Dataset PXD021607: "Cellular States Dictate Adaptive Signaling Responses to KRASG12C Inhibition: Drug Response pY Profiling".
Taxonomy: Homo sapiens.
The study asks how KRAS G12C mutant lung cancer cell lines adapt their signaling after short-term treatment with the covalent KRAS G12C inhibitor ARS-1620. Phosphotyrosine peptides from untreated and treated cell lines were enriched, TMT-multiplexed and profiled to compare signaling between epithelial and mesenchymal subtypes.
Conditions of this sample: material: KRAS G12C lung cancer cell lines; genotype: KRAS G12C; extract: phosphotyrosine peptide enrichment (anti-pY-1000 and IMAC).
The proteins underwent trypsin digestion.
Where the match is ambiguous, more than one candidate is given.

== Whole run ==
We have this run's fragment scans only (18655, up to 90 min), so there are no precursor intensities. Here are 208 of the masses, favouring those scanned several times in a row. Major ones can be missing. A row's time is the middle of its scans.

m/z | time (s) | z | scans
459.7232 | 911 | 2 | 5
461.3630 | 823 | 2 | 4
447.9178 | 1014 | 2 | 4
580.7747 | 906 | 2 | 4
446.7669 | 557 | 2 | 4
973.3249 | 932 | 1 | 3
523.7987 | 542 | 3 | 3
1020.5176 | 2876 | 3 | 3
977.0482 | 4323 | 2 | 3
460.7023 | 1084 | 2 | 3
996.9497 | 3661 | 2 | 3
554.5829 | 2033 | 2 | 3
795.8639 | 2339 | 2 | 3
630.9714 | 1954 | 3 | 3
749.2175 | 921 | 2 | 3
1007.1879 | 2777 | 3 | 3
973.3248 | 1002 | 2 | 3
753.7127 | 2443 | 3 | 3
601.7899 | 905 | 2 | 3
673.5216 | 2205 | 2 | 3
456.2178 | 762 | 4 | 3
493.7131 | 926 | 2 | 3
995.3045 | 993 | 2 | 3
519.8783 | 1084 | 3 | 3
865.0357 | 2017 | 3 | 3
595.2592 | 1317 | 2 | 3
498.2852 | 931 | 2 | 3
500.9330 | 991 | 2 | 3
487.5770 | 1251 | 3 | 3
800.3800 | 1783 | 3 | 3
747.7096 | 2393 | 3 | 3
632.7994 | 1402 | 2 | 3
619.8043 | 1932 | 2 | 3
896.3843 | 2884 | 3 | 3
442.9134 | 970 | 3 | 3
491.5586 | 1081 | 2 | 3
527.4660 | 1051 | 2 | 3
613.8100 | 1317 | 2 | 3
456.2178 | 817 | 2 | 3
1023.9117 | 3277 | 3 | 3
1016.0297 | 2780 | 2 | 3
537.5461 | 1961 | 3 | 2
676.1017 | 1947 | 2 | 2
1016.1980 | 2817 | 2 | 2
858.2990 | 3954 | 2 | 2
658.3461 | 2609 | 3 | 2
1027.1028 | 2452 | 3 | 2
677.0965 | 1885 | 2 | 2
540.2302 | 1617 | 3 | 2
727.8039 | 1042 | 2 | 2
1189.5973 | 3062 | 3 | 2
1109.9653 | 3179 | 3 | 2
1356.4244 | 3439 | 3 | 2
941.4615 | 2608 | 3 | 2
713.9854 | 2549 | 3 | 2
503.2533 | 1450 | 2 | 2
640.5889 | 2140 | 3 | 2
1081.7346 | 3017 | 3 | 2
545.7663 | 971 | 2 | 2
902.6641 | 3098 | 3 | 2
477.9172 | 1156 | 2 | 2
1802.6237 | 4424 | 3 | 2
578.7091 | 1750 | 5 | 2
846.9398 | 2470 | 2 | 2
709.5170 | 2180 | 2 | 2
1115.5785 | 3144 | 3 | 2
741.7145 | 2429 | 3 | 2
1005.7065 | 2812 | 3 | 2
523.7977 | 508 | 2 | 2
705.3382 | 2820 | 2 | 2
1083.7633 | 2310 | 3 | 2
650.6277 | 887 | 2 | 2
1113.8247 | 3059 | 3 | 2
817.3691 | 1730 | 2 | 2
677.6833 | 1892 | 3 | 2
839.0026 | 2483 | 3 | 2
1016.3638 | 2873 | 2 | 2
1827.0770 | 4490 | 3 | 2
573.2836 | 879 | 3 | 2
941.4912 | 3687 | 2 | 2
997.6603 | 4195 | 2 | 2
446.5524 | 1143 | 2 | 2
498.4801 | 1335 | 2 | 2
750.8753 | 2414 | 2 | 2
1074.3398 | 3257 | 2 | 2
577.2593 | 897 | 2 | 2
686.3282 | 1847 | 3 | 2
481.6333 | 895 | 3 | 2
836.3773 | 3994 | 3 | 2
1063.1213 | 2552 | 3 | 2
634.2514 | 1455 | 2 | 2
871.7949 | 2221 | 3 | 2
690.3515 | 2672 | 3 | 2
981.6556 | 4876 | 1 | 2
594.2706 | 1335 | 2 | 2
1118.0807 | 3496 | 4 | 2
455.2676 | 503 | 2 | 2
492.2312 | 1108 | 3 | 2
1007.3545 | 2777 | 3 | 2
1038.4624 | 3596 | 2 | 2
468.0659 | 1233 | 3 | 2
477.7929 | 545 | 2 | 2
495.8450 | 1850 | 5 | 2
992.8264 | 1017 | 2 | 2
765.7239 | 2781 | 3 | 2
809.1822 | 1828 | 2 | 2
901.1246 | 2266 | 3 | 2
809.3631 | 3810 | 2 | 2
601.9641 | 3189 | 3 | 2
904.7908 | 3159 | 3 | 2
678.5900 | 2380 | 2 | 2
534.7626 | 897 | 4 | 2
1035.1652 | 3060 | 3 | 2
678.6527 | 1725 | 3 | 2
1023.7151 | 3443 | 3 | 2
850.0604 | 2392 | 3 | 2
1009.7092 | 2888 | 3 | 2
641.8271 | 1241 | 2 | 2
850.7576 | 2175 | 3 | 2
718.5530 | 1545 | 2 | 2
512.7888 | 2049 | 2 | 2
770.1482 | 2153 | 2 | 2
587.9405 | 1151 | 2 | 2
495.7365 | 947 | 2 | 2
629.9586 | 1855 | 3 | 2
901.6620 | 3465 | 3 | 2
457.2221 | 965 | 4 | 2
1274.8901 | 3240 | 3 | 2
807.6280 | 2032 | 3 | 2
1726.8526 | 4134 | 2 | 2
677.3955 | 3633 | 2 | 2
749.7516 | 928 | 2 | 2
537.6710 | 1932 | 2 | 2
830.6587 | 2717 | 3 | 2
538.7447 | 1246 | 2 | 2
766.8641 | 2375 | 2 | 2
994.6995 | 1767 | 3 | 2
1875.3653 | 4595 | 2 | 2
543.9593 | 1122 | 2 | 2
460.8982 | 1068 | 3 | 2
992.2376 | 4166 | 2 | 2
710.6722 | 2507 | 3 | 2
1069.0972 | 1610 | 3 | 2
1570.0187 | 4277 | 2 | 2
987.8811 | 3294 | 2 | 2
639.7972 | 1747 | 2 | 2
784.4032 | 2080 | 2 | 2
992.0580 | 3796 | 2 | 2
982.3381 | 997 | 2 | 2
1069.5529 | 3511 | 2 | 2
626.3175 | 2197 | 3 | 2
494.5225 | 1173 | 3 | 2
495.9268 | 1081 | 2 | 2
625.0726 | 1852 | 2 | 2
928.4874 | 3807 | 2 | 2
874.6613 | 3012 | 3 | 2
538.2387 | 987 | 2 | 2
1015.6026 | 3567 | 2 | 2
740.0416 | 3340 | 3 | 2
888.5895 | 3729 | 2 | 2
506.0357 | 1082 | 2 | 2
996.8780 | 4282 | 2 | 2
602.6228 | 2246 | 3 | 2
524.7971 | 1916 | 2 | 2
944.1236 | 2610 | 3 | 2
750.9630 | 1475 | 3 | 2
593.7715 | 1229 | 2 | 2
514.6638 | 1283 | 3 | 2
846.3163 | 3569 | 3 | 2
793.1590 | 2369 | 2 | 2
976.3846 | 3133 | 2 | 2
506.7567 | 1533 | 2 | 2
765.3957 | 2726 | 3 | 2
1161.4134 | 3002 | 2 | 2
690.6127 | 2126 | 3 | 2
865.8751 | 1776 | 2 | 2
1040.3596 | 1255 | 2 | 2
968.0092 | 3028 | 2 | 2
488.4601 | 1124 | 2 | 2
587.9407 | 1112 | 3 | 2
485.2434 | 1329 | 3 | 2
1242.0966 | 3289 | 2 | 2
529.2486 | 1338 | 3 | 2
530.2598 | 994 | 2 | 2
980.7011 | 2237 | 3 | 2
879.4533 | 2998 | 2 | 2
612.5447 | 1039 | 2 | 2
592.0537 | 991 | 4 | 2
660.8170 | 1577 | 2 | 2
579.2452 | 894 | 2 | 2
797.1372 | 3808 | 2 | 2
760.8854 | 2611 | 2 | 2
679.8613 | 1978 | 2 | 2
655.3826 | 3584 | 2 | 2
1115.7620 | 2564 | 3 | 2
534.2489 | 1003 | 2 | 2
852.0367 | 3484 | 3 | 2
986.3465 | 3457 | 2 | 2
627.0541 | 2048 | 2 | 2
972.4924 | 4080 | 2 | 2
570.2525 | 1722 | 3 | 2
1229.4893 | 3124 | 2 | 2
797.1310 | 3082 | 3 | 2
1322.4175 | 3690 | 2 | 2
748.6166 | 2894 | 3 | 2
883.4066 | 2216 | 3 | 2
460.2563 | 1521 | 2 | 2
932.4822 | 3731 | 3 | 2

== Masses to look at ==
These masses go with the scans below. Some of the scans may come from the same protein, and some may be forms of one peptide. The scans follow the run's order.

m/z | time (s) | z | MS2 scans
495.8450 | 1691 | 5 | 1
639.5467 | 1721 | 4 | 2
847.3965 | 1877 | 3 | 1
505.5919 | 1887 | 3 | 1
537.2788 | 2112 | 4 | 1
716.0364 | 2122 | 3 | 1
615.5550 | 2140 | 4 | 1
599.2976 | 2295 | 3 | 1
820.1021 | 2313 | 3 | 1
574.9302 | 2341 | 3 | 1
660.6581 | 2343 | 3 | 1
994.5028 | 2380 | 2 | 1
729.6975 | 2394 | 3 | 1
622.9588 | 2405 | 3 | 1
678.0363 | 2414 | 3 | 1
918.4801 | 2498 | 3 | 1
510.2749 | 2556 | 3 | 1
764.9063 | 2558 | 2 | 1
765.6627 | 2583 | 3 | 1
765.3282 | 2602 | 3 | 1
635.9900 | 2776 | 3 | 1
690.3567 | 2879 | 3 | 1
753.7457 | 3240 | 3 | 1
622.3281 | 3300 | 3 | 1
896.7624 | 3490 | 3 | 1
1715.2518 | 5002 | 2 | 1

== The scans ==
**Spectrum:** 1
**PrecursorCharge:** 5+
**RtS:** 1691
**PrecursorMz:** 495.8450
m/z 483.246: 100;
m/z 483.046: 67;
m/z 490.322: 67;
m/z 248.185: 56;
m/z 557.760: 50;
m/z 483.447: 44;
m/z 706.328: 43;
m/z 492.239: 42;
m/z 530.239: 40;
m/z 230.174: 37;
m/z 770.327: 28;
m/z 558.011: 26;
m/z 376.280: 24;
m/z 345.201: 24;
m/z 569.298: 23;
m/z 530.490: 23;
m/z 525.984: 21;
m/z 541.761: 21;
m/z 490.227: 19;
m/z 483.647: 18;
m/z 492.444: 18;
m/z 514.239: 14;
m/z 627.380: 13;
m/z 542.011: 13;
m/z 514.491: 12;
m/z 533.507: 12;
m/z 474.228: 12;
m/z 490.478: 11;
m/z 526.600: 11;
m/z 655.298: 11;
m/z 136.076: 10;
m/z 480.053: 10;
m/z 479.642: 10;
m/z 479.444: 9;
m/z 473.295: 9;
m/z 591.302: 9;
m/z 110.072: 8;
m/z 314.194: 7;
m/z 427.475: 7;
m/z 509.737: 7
Call: [TMT6plex]-DM[Oxidation]YDK[TMT6plex]EYY[Phospho]SVHNK[TMT6plex] [0.50]; or [TMT6plex]-DM[Oxidation]YDK[TMT6plex]EY[Phospho]YSVHNK[TMT6plex] [0.45]; or [TMT6plex]-DM[Oxidation]YDK[TMT6plex]EYYS[Phospho]VHNK[TMT6plex] [0.05]
Fragment annotation, taking the likeliest candidate:
110.07	imm. H
136.08	imm. Y
314.19	y3 2+
345.20	b1
376.28	y1
473.30	y2-NH3
474.23	b2-H2O
483.05	precursor-CH4SO 5+
483.25	precursor-CH4SO 5+ M+1
483.45	precursor-CH4SO 5+ M+2
483.65	precursor-CH4SO 5+ M+3
490.32	y2
492.24	b2
492.44	precursor-NH3 5+
569.30	y9 3+
591.30	b3-CH4SO
627.38	y3
655.30	b3
706.33	b4-CH4SO
770.33	b4

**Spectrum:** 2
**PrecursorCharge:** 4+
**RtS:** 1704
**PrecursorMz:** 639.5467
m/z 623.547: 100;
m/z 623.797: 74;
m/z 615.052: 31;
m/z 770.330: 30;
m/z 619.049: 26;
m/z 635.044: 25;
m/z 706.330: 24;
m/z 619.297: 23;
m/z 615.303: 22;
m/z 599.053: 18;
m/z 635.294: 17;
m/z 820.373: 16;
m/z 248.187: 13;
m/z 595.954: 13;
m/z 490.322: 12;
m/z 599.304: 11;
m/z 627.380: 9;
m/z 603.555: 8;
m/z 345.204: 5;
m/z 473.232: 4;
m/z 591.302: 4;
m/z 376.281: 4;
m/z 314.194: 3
Call: [TMT6plex]-DM[Oxidation]YDK[TMT6plex]EY[Phospho]Y[Phospho]SVHNK[TMT6plex] [0.60]; or [TMT6plex]-DM[Oxidation]YDK[TMT6plex]EYY[Phospho]S[Phospho]VHNK[TMT6plex] [0.10]; or [TMT6plex]-DM[Oxidation]YDK[TMT6plex]EY[Phospho]YS[Phospho]VHNK[TMT6plex] [0.10]
Fragment annotation, taking the likeliest candidate:
314.19	y3 2+
345.20	b1
376.28	y1
490.32	y2
591.30	b3-CH4SO
595.95	y9 3+
615.05	precursor-H3PO4 4+
615.30	precursor-H3PO4 4+ M+1
623.55	precursor-CH4SO 4+
623.80	precursor-CH4SO 4+ M+1
627.38	y3
635.04	precursor-H2O 4+
635.29	precursor-NH3 4+
706.33	b4-CH4SO
770.33	b4

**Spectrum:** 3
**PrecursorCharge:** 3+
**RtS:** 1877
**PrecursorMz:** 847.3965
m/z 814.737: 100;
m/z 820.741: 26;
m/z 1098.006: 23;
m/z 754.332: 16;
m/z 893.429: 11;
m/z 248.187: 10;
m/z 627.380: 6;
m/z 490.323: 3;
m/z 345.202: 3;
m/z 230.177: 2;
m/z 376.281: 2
Call: [TMT6plex]-DMYDK[TMT6plex]EY[Phospho]Y[Phospho]SVHNK[TMT6plex] selected as M+1 [0.75]; or [TMT6plex]-DMYDK[TMT6plex]EYY[Phospho]S[Phospho]VHNK[TMT6plex] selected as M+1 [0.05]; or [TMT6plex]-DMYDK[TMT6plex]EY[Phospho]YS[Phospho]VHNK[TMT6plex] selected as M+1 [0.05]
Fragment annotation, taking the likeliest candidate:
345.20	b1
376.28	y1
490.32	y2
627.38	y3
754.33	b4
893.43	y9 2+
1098.01	y12 2+

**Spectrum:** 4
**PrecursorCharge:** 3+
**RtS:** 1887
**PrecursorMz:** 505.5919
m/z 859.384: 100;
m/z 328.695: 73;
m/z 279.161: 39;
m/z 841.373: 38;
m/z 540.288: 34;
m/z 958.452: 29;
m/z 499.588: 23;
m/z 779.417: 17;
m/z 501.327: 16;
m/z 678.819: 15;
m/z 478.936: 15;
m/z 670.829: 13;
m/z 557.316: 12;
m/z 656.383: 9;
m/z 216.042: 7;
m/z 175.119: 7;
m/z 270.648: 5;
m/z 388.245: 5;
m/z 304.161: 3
Call: [TMT6plex]-GTLY[Phospho]DVPRER [0.99]
Fragment annotation:
175.12	y1
216.04	imm. Y(ph)
270.65	y4-NH3 2+
279.16	y4 2+
304.16	y2
328.70	y5 2+
388.25	b2
499.59	precursor-H2O 3+
501.33	b3
540.29	y4-NH3
557.32	y4
656.38	y5
670.83	b9 2+
841.37	b5-H2O
859.38	b5
958.45	b6

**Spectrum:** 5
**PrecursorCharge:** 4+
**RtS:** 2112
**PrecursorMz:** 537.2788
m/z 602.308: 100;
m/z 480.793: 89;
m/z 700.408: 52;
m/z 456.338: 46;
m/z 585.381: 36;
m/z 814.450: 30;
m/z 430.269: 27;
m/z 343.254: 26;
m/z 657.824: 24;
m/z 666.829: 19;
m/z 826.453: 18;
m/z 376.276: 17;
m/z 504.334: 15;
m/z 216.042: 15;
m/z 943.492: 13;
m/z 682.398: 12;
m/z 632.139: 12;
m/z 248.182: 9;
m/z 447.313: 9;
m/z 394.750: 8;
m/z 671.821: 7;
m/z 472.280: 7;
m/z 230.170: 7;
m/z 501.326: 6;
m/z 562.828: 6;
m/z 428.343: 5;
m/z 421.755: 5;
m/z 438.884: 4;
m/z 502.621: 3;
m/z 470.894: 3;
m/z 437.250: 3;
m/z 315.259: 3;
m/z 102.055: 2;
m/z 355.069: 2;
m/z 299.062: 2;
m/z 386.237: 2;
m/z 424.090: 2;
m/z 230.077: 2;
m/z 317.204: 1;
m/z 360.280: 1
Call: [TMT6plex]-LIEDNEY[Phospho]TARQGAK[TMT6plex] [0.98]
Fragment annotation:
102.06	imm. E
216.04	imm. Y(ph)
230.08	internal-DN
230.17	tag ion
315.26	a1
343.25	b1
376.28	y1
386.24	y5-NH3 2+
394.75	y5 2+
421.76	y6-NH3 2+
428.34	a2
430.27	y6 2+
447.31	y2
456.34	b2
472.28	y7-NH3 2+
480.79	y7 2+
504.33	y3
585.38	b3
602.31	y8 2+
657.82	y9-H2O 2+
666.83	y9 2+
682.40	b4-H2O
700.41	b4
814.45	b5
943.49	b6

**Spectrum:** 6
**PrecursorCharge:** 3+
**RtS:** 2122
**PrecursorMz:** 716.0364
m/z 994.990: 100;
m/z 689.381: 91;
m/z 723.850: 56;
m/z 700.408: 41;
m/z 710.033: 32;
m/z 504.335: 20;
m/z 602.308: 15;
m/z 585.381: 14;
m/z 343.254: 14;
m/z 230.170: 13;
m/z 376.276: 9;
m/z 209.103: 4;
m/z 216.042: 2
Same neutral mass as scan 5, in a different charge state and at about the same time. Shared peaks include scan 5's b1, b3, b4, y1, y3 and y8 2+.
Call: [TMT6plex]-LIEDNEY[Phospho]TARQGAK[TMT6plex] [0.80]; or [TMT6plex]-LIEDNEYT[Phospho]ARQGAK[TMT6plex] [0.05]
Fragment annotation, taking the likeliest candidate:
216.04	imm. Y(ph)
230.17	tag ion
343.25	b1
376.28	y1
504.34	y3
585.38	b3
602.31	y8 2+
700.41	b4
710.03	precursor-H2O 3+
723.85	y10 2+

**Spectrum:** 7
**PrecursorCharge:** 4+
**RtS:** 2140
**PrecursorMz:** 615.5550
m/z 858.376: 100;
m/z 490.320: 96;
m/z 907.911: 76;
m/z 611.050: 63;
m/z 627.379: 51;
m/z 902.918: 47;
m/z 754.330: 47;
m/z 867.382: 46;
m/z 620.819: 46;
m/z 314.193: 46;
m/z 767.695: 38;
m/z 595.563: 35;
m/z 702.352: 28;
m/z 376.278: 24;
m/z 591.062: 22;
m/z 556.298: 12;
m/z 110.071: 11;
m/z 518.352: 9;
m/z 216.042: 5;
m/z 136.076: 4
Call: [TMT6plex]-DMYDK[TMT6plex]EYY[Phospho]SVHNK[TMT6plex] [0.90]; or [TMT6plex]-DMYDK[TMT6plex]EY[Phospho]YSVHNK[TMT6plex] [0.05]
Fragment annotation, taking the likeliest candidate:
110.07	imm. H
136.08	imm. Y
216.04	imm. Y(ph)
314.19	y3 2+
376.28	y1
490.32	y2
556.30	b5 2+
591.06	precursor-H3PO4 4+
611.05	precursor-H2O 4+
620.82	b6 2+
627.38	y3
702.35	b7 2+
754.33	b4
858.38	b9-H2O 2+
867.38	b9 2+
907.91	b10-H2O 2+

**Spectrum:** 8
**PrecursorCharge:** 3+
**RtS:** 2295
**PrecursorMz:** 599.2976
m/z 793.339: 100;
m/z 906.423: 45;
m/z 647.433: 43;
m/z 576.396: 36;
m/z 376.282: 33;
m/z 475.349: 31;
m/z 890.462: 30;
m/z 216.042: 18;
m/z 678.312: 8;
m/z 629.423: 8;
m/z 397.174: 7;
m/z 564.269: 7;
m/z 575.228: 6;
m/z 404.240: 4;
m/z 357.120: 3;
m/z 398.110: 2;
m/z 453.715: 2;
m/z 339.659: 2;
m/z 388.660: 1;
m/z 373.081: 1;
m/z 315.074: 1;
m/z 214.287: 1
Call: [TMT6plex]-SSC[Carbamidomethyl]NDLY[Phospho]ATVK[TMT6plex] [0.99]
Fragment annotation:
216.04	imm. Y(ph)
315.07	internal-Y[Phospho]A
376.28	y1
404.24	b2
475.35	y2
564.27	b3
576.40	y3
629.42	y4-H2O
647.43	y4
678.31	b4
793.34	b5
890.46	y5
906.42	b6

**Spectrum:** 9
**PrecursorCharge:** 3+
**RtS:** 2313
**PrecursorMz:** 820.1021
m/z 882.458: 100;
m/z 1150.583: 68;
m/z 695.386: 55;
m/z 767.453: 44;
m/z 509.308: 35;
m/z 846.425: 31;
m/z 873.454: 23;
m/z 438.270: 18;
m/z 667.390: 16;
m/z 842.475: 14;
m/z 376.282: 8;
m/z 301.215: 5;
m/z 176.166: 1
Call: [TMT6plex]-AHAWPSPY[Phospho]K[TMT6plex]DYEVK[TMT6plex] [0.85]
Fragment annotation:
376.28	y1
438.27	b2
509.31	b3
667.39	a4
695.39	b4
767.45	y4
846.43	b10 2+
873.45	y10-H2O 2+
882.46	y10 2+

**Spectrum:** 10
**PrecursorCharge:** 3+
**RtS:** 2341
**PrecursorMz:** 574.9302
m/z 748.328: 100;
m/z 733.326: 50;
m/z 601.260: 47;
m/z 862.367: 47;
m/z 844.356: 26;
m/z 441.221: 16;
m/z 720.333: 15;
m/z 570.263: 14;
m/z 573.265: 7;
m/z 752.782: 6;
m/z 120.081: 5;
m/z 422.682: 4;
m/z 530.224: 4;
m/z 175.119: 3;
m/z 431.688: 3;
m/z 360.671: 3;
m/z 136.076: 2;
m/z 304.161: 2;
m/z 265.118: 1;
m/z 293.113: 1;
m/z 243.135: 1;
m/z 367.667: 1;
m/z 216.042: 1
Call: [TMT6plex]-GY[Phospho]AFIEYEHER [0.99]
Fragment annotation:
120.08	imm. F
136.08	imm. Y
175.12	y1
216.04	imm. Y(ph)
243.14	internal-IE
265.12	internal-EY-CO
293.11	internal-EY
304.16	y2
422.68	y6-H2O 2+
431.69	y6 2+
441.22	y3
530.22	b2
570.26	y4
573.27	a3
601.26	b3
720.33	a4
733.33	y5
748.33	b4
844.36	y6-H2O
862.37	y6

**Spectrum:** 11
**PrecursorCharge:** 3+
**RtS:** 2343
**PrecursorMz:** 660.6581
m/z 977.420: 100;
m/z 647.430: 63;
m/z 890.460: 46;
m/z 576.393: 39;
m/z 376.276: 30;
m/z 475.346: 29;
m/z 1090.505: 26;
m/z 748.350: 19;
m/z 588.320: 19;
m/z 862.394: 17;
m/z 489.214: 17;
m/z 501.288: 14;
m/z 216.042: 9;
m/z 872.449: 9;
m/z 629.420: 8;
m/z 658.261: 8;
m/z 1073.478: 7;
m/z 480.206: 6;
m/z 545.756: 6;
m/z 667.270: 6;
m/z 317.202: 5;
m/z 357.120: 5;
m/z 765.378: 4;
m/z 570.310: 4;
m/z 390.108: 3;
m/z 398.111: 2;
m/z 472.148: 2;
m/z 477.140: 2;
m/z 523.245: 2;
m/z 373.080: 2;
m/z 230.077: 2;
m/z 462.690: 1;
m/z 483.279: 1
Relative to scan 8, this peptide measures about 184.08 Da heavier. Shared peaks include scan 8's y1, y2, y3, y4 and y5. Shifted by that mass: that scan's b2 to 588.32 (b4 here), b3 to 748.35 (b5 here), b4 to 862.39 (b6 here), b5 to 977.42 (b7 here), b6 to 1090.51 (b8 here).
Call: [TMT6plex]-SPSSC[Carbamidomethyl]NDLY[Phospho]ATVK[TMT6plex] [0.99]
Fragment annotation:
216.04	imm. Y(ph)
230.08	internal-ND
317.20	b1
357.12	internal-LY[Phospho]
376.28	y1
390.11	internal-C[Carbamidomethyl]ND
472.15	internal-DLY[Phospho]
475.35	y2
477.14	internal-SC[Carbamidomethyl]ND
483.28	b3-H2O
501.29	b3
570.31	b4-H2O
576.39	y3
588.32	b4
629.42	y4-H2O
647.43	y4
748.35	b5
862.39	b6
872.45	y5-H2O
890.46	y5
977.42	b7
1073.48	b8-NH3
1090.51	b8

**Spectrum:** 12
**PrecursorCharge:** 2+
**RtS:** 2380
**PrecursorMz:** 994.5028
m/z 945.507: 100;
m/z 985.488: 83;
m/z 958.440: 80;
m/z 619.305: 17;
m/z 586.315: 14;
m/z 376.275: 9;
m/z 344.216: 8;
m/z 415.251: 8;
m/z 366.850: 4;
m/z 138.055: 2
Call: [TMT6plex]-NAGNEQDLGIQY[Phospho]K[TMT6plex] [0.99]
Fragment annotation:
344.22	b1
376.28	y1
415.25	b2
586.32	b4
619.31	y2
945.51	precursor-H3PO4 2+
958.44	b7
985.49	precursor-H2O 2+

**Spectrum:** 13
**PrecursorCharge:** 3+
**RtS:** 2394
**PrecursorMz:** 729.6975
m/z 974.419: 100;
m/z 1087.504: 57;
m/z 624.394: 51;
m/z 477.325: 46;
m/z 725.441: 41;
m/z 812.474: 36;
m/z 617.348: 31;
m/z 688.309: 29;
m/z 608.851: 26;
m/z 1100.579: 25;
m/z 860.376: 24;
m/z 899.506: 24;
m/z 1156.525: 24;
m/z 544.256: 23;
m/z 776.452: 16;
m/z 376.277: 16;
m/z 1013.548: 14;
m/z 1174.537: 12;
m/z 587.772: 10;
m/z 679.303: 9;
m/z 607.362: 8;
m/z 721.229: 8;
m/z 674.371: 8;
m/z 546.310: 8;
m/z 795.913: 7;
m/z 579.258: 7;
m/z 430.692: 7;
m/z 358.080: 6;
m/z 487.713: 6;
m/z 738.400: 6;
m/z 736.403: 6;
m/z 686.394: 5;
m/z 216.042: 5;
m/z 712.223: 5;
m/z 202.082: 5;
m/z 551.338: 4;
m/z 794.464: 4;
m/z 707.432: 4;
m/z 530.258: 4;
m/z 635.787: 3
Call: [TMT6plex]-QTSAY[Phospho]NISNSSTFTK[TMT6plex] [0.99]
Fragment annotation:
202.08	internal-SN
216.04	imm. Y(ph)
358.08	internal-Y[Phospho]N
376.28	y1
477.33	y2
546.31	b3
607.36	y3-NH3
617.35	b4
624.39	y3
707.43	y4-H2O
725.44	y4
794.46	y5-H2O
812.47	y5
860.38	b5
899.51	y6
974.42	b6
1013.55	y7
1087.50	b7
1100.58	y8
1156.53	b8-H2O
1174.54	b8

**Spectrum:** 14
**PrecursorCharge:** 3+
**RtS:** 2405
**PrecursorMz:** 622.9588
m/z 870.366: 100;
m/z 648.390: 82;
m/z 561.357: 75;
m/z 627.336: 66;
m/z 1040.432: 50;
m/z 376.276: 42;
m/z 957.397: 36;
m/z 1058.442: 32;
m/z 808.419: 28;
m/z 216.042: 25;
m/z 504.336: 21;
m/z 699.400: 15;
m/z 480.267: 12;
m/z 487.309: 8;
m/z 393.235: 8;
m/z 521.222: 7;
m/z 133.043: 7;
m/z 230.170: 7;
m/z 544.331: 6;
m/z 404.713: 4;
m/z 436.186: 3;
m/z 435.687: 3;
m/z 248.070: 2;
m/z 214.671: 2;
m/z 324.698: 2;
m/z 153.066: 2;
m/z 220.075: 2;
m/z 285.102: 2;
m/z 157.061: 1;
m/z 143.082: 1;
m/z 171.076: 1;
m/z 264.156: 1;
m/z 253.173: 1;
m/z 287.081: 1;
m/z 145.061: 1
Call: [TMT6plex]-YSFY[Phospho]STC[Carbamidomethyl]SGQK[TMT6plex] selected as M+1 [0.99]
Fragment annotation:
133.04	imm. C(cam)
145.06	internal-SG
216.04	imm. Y(ph)
220.08	internal-C[Carbamidomethyl]S-CO
230.17	tag ion
248.07	internal-C[Carbamidomethyl]S
324.70	y4 2+
376.28	y1
393.24	b1
404.71	y5 2+
480.27	b2
487.31	y2-NH3
504.34	y2
544.33	y3-NH3
561.36	y3
627.34	b3
648.39	y4
808.42	y5
870.37	b4
957.40	b5
1040.43	b6-H2O
1058.44	b6

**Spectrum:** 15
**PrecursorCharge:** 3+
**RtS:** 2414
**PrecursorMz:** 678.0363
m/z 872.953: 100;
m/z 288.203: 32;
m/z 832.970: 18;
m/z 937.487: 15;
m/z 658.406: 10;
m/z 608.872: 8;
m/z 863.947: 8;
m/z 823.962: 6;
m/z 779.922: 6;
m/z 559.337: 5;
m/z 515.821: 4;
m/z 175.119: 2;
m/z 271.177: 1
Call: [TMT6plex]-INK[TMT6plex]SESVVY[Phospho]ADIR [0.99]
Fragment annotation:
175.12	y1
271.18	y2-NH3
288.20	y2
515.82	b5 2+
559.34	b6 2+
608.87	b7 2+
658.41	b8 2+
779.92	b9 2+
863.95	b11-H2O 2+
872.95	b11 2+

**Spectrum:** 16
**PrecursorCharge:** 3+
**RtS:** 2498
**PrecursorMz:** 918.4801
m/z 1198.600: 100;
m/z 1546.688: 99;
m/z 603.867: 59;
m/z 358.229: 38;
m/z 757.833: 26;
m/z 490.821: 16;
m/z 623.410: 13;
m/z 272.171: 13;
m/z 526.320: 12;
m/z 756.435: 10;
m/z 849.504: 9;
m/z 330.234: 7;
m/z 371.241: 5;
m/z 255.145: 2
Call: [TMT6plex]-QPAPK[TMT6plex]PEPSFSEY[Phospho]ASVQVPR selected as M+1 [0.85]
Fragment annotation:
255.15	y2-NH3
272.17	y2
330.23	a1
358.23	b1
371.24	y3
490.82	b5 2+
526.32	b3
603.87	b7 2+
623.41	internal-PAPK[TMT6plex]
756.44	y7
849.50	internal-PAPK[TMT6plex]PE
1546.69	y13

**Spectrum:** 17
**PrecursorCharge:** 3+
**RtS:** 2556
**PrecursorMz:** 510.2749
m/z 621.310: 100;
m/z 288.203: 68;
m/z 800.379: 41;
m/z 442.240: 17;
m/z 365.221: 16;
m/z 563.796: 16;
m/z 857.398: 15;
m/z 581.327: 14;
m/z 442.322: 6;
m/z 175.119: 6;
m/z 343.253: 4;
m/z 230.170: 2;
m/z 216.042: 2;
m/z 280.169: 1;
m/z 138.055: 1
Call: [TMT6plex]-LVY[Phospho]DGIRDIR [0.99]
Fragment annotation:
175.12	y1
216.04	imm. Y(ph)
230.17	tag ion
280.17	y4 2+
288.20	y2
343.25	b1
365.22	y6 2+
442.24	internal-DGIR
442.32	b2
563.80	b7 2+
621.31	b8 2+
800.38	b4
857.40	b5

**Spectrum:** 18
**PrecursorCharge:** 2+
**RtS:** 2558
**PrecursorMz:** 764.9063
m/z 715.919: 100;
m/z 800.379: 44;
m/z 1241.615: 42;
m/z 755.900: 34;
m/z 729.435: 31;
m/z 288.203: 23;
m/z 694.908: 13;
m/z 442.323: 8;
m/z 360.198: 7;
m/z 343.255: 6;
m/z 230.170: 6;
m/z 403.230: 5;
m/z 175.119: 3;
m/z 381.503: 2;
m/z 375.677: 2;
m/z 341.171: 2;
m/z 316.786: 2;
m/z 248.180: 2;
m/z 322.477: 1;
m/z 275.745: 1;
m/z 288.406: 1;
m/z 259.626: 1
The same neutral mass as scan 17, in a different charge state and at about the same time. The peaks in common include scan 17's b1, b2, b4, y1 and y2.
Call: [TMT6plex]-LVY[Phospho]DGIRDIR [0.98]
Fragment annotation:
175.12	y1
230.17	tag ion
288.20	y2
343.26	b1
403.23	y3
442.32	b2
715.92	precursor-H3PO4 2+
729.44	y6
755.90	precursor-H2O 2+
800.38	b4
1241.62	b8

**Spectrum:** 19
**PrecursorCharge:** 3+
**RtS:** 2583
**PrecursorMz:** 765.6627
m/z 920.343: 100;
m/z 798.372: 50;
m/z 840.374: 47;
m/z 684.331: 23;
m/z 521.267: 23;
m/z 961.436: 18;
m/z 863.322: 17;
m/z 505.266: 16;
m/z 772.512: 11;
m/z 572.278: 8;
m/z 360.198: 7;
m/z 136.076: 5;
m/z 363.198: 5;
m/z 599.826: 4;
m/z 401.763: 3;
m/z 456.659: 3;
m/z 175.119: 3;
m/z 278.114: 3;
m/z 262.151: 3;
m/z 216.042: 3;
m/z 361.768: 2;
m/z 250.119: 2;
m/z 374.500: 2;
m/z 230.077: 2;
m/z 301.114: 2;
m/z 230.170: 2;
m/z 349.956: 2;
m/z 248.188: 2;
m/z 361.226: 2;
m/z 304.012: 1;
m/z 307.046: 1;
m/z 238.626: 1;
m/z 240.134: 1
Call: [TMT6plex]-GSMY[Phospho]DGLADNYNYGTTSR selected as M+1 [0.98]
Fragment annotation:
136.08	imm. Y
175.12	y1
216.04	imm. Y(ph)
230.08	internal-DN
230.17	tag ion
250.12	internal-NY-CO
262.15	y2
278.11	internal-NY
301.11	internal-ADN
363.20	y3
505.27	b3
521.27	y5
684.33	y6
798.37	y7
863.32	b5
920.34	b6
961.44	y8

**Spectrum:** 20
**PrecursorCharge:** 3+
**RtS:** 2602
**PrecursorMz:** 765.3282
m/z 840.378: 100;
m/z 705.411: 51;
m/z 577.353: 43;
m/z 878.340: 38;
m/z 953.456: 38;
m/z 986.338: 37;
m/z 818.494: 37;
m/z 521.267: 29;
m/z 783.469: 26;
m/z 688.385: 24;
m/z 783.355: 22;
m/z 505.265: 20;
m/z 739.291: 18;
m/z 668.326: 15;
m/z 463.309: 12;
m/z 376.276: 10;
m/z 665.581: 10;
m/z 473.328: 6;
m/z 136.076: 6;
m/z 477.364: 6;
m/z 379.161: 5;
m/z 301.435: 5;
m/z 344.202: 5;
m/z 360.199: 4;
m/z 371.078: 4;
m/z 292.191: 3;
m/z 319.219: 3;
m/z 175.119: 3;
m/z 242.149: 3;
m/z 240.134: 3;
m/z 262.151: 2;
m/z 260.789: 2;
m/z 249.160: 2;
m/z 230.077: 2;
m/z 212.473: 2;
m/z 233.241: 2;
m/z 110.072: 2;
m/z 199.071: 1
Call: [TMT6plex]-GSMYDGLADNYNY[Phospho]GTTSR [0.90]; or [TMT6plex]-GSMYDGLADNY[Phospho]NYGTTSR [0.10]
Fragment annotation, taking the likeliest candidate:
136.08	imm. Y
175.12	y1
230.08	internal-DN
242.15	internal-GLA
262.15	y2
505.27	b3
521.27	y5
668.33	b4
783.36	b5
840.38	b6
878.34	y7
953.46	b7

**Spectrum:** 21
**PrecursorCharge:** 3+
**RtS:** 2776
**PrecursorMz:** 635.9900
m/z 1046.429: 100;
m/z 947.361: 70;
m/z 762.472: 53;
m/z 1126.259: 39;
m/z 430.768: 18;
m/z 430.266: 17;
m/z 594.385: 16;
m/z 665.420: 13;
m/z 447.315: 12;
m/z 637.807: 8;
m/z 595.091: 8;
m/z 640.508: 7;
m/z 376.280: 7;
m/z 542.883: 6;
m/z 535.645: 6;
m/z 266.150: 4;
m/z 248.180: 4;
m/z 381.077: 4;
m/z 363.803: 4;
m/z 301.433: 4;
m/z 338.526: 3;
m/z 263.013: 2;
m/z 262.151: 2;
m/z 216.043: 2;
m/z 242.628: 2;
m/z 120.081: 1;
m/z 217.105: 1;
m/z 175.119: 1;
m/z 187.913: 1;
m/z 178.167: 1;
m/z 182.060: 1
Call: [TMT6plex]-EETY[Phospho]DVPPAFAK[TMT6plex] selected as M+1 [0.95]
Fragment annotation:
120.08	imm. F
216.04	imm. Y(ph)
266.15	internal-PPA
376.28	y1
430.27	y6 2+
430.77	y6 2+ M+1
447.32	y2
594.39	y3
665.42	y4
762.47	y5
947.36	b5
1046.43	b6

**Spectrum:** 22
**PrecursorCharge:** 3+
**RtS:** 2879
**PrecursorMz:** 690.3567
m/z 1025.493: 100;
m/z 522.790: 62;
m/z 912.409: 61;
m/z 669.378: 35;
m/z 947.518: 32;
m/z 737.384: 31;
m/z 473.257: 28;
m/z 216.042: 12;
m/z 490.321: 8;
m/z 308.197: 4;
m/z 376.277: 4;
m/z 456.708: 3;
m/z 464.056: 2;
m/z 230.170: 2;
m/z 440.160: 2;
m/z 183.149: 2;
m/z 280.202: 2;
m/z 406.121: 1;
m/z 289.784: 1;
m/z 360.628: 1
Call: [TMT6plex]-QDPVY[Phospho]IPPISC[Carbamidomethyl]NK[TMT6plex] [0.99]
Fragment annotation:
216.04	imm. Y(ph)
230.17	tag ion
308.20	internal-IPP
376.28	y1
440.16	internal-PVY[Phospho]
473.26	b2
490.32	y2
522.79	y7 2+
669.38	b4
737.38	y4
912.41	b5
947.52	y6
1025.49	b6

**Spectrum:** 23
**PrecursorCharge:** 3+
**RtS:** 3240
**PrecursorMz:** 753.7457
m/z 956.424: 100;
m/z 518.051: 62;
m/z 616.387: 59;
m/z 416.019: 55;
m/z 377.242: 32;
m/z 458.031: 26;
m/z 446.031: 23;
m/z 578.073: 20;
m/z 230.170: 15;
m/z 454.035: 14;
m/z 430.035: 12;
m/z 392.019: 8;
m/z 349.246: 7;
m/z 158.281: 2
Call: [TMT6plex]-FPIK[TMT6plex]WTAPEAALY[Phospho]GR selected as M+1 [0.60]
Fragment annotation:
230.17	tag ion
349.25	a1
377.24	b1
616.39	b6 2+
956.42	y8

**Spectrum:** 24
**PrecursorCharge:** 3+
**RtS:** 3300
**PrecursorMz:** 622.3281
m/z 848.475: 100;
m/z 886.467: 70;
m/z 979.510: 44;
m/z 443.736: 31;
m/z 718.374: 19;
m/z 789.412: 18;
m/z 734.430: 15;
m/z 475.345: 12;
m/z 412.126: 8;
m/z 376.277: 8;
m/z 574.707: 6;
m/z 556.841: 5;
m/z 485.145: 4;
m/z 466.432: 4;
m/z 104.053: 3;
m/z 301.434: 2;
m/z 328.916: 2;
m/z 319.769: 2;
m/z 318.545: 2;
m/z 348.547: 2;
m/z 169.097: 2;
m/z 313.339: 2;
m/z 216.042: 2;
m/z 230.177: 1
Call: [TMT6plex]-LYDLNMPAY[Phospho]VK[TMT6plex] [0.99]
Fragment annotation:
104.05	imm. M
169.10	internal-PA
216.04	imm. Y(ph)
376.28	y1
412.13	internal-PAY[Phospho]
443.74	y5 2+
475.35	y2
718.37	y3
734.43	b4
789.41	y4
848.48	b5
886.47	y5
979.51	b6

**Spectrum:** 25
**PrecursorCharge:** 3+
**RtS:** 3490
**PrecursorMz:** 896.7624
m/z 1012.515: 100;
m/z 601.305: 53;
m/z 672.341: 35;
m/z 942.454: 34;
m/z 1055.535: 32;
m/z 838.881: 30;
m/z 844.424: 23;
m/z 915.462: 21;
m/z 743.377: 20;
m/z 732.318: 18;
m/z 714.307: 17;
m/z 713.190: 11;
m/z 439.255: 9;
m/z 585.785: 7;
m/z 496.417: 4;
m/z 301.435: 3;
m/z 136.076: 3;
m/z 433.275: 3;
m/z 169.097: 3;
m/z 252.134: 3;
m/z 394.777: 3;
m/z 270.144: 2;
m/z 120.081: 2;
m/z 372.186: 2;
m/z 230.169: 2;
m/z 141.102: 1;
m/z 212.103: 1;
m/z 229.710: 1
Call: [TMT6plex]-AY[Phospho]TSPLIDMFNNPATAAPNSQR [0.90]
Fragment annotation:
120.08	imm. F
136.08	imm. Y
141.10	internal-PA-CO
169.10	internal-PA
212.10	internal-NP
230.17	tag ion
252.13	internal-PAT-H2O
270.14	internal-PAT
439.26	internal-PLID
601.31	y5
672.34	y6
714.31	b4-H2O
732.32	b4
743.38	y7
844.42	y8
915.46	y9
942.45	b6
1012.52	y10
1055.54	b7

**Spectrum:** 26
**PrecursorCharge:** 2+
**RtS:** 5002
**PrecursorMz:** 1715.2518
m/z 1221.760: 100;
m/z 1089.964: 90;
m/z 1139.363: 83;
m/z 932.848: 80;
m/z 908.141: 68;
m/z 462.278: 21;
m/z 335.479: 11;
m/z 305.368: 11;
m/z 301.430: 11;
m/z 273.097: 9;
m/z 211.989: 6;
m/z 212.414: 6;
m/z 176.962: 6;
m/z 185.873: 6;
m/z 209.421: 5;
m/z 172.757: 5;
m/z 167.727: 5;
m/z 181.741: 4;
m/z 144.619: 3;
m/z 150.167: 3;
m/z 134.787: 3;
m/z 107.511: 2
Call: unassigned

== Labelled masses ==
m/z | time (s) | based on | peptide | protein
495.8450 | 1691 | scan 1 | [TMT6plex]-DM[Oxidation]YDK[TMT6plex]EYY[Phospho]SVHNK[TMT6plex] (site uncertain) | MET
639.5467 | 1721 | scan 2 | [TMT6plex]-DM[Oxidation]YDK[TMT6plex]EY[Phospho]Y[Phospho]SVHNK[TMT6plex] (uncertain) | MET, if the peptide is right
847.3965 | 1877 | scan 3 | [TMT6plex]-DMYDK[TMT6plex]EY[Phospho]Y[Phospho]SVHNK[TMT6plex] selected as M+1 (site uncertain) | MET
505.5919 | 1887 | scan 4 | [TMT6plex]-GTLY[Phospho]DVPRER | BCAR1
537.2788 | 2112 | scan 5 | [TMT6plex]-LIEDNEY[Phospho]TARQGAK[TMT6plex] | YES1 (or a close relative)
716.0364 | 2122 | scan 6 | [TMT6plex]-LIEDNEY[Phospho]TARQGAK[TMT6plex] (site uncertain) | YES1 (or a close relative)
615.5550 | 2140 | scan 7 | [TMT6plex]-DMYDK[TMT6plex]EYY[Phospho]SVHNK[TMT6plex] (site uncertain) | MET
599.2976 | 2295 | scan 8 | [TMT6plex]-SSC[Carbamidomethyl]NDLY[Phospho]ATVK[TMT6plex] | PAG1
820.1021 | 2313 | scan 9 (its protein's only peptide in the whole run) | [TMT6plex]-AHAWPSPY[Phospho]K[TMT6plex]DYEVK[TMT6plex] | GPRC5A (rests on one peptide)
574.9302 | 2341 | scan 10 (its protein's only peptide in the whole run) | [TMT6plex]-GY[Phospho]AFIEYEHER | SNRNP70 (rests on one peptide)
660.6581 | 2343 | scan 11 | [TMT6plex]-SPSSC[Carbamidomethyl]NDLY[Phospho]ATVK[TMT6plex] | PAG1
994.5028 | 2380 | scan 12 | [TMT6plex]-NAGNEQDLGIQY[Phospho]K[TMT6plex] | CTNNA1
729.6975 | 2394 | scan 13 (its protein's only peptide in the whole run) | [TMT6plex]-QTSAY[Phospho]NISNSSTFTK[TMT6plex] | PLXNA1 (rests on one peptide)
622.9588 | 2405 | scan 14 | [TMT6plex]-YSFY[Phospho]STC[Carbamidomethyl]SGQK[TMT6plex] selected as M+1 | PKP1
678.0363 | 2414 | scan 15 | [TMT6plex]-INK[TMT6plex]SESVVY[Phospho]ADIR | MPZL1
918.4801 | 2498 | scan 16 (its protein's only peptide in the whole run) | [TMT6plex]-QPAPK[TMT6plex]PEPSFSEY[Phospho]ASVQVPR selected as M+1 | SIRPA (rests on one peptide)
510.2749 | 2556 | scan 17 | [TMT6plex]-LVY[Phospho]DGIRDIR | CTNNA1
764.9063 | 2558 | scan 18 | [TMT6plex]-LVY[Phospho]DGIRDIR | CTNNA1
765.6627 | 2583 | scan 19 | [TMT6plex]-GSMY[Phospho]DGLADNYNYGTTSR selected as M+1 | PKP1
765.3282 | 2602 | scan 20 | [TMT6plex]-GSMYDGLADNYNY[Phospho]GTTSR (site uncertain) | PKP1
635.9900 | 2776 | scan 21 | [TMT6plex]-EETY[Phospho]DVPPAFAK[TMT6plex] selected as M+1 | BCAR1
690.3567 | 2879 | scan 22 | [TMT6plex]-QDPVY[Phospho]IPPISC[Carbamidomethyl]NK[TMT6plex] | PKP1
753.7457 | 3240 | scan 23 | [TMT6plex]-FPIK[TMT6plex]WTAPEAALY[Phospho]GR selected as M+1 (uncertain) | YES1 (or a close relative), if the peptide is right
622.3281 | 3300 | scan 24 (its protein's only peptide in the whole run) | [TMT6plex]-LYDLNMPAY[Phospho]VK[TMT6plex] | NCK1 (rests on one peptide)
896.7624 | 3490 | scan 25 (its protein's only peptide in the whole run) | [TMT6plex]-AY[Phospho]TSPLIDMFNNPATAAPNSQR | BAIAP2L1 (rests on one peptide)
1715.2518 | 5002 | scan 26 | not assigned | -

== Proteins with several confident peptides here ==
- Scans 4 and 21: 2 peptides of Breast cancer anti-estrogen resistance protein 1 (BCAR1, P56945). These scans cover residues 324-335 and 384-393 of its 870 residues.
- Scans 8 and 11: 2 peptides of Phosphoprotein associated with glycosphingolipid-enriched microdomains 1 (PAG1, Q9NWQ8). These scans cover residues 351-363 of its 432 residues.
- Scans 12, 17 and 18: 2 peptides of Catenin alpha-1 (CTNNA1, P35221). These scans cover residues 166-178 and 617-626 of its 906 residues.
- Scans 14, 19, 20 and 22: 3 peptides of Plakophilin-1 (PKP1, Q13835). These scans cover residues 68-85, 184-194 and 210-222 of its 747 residues.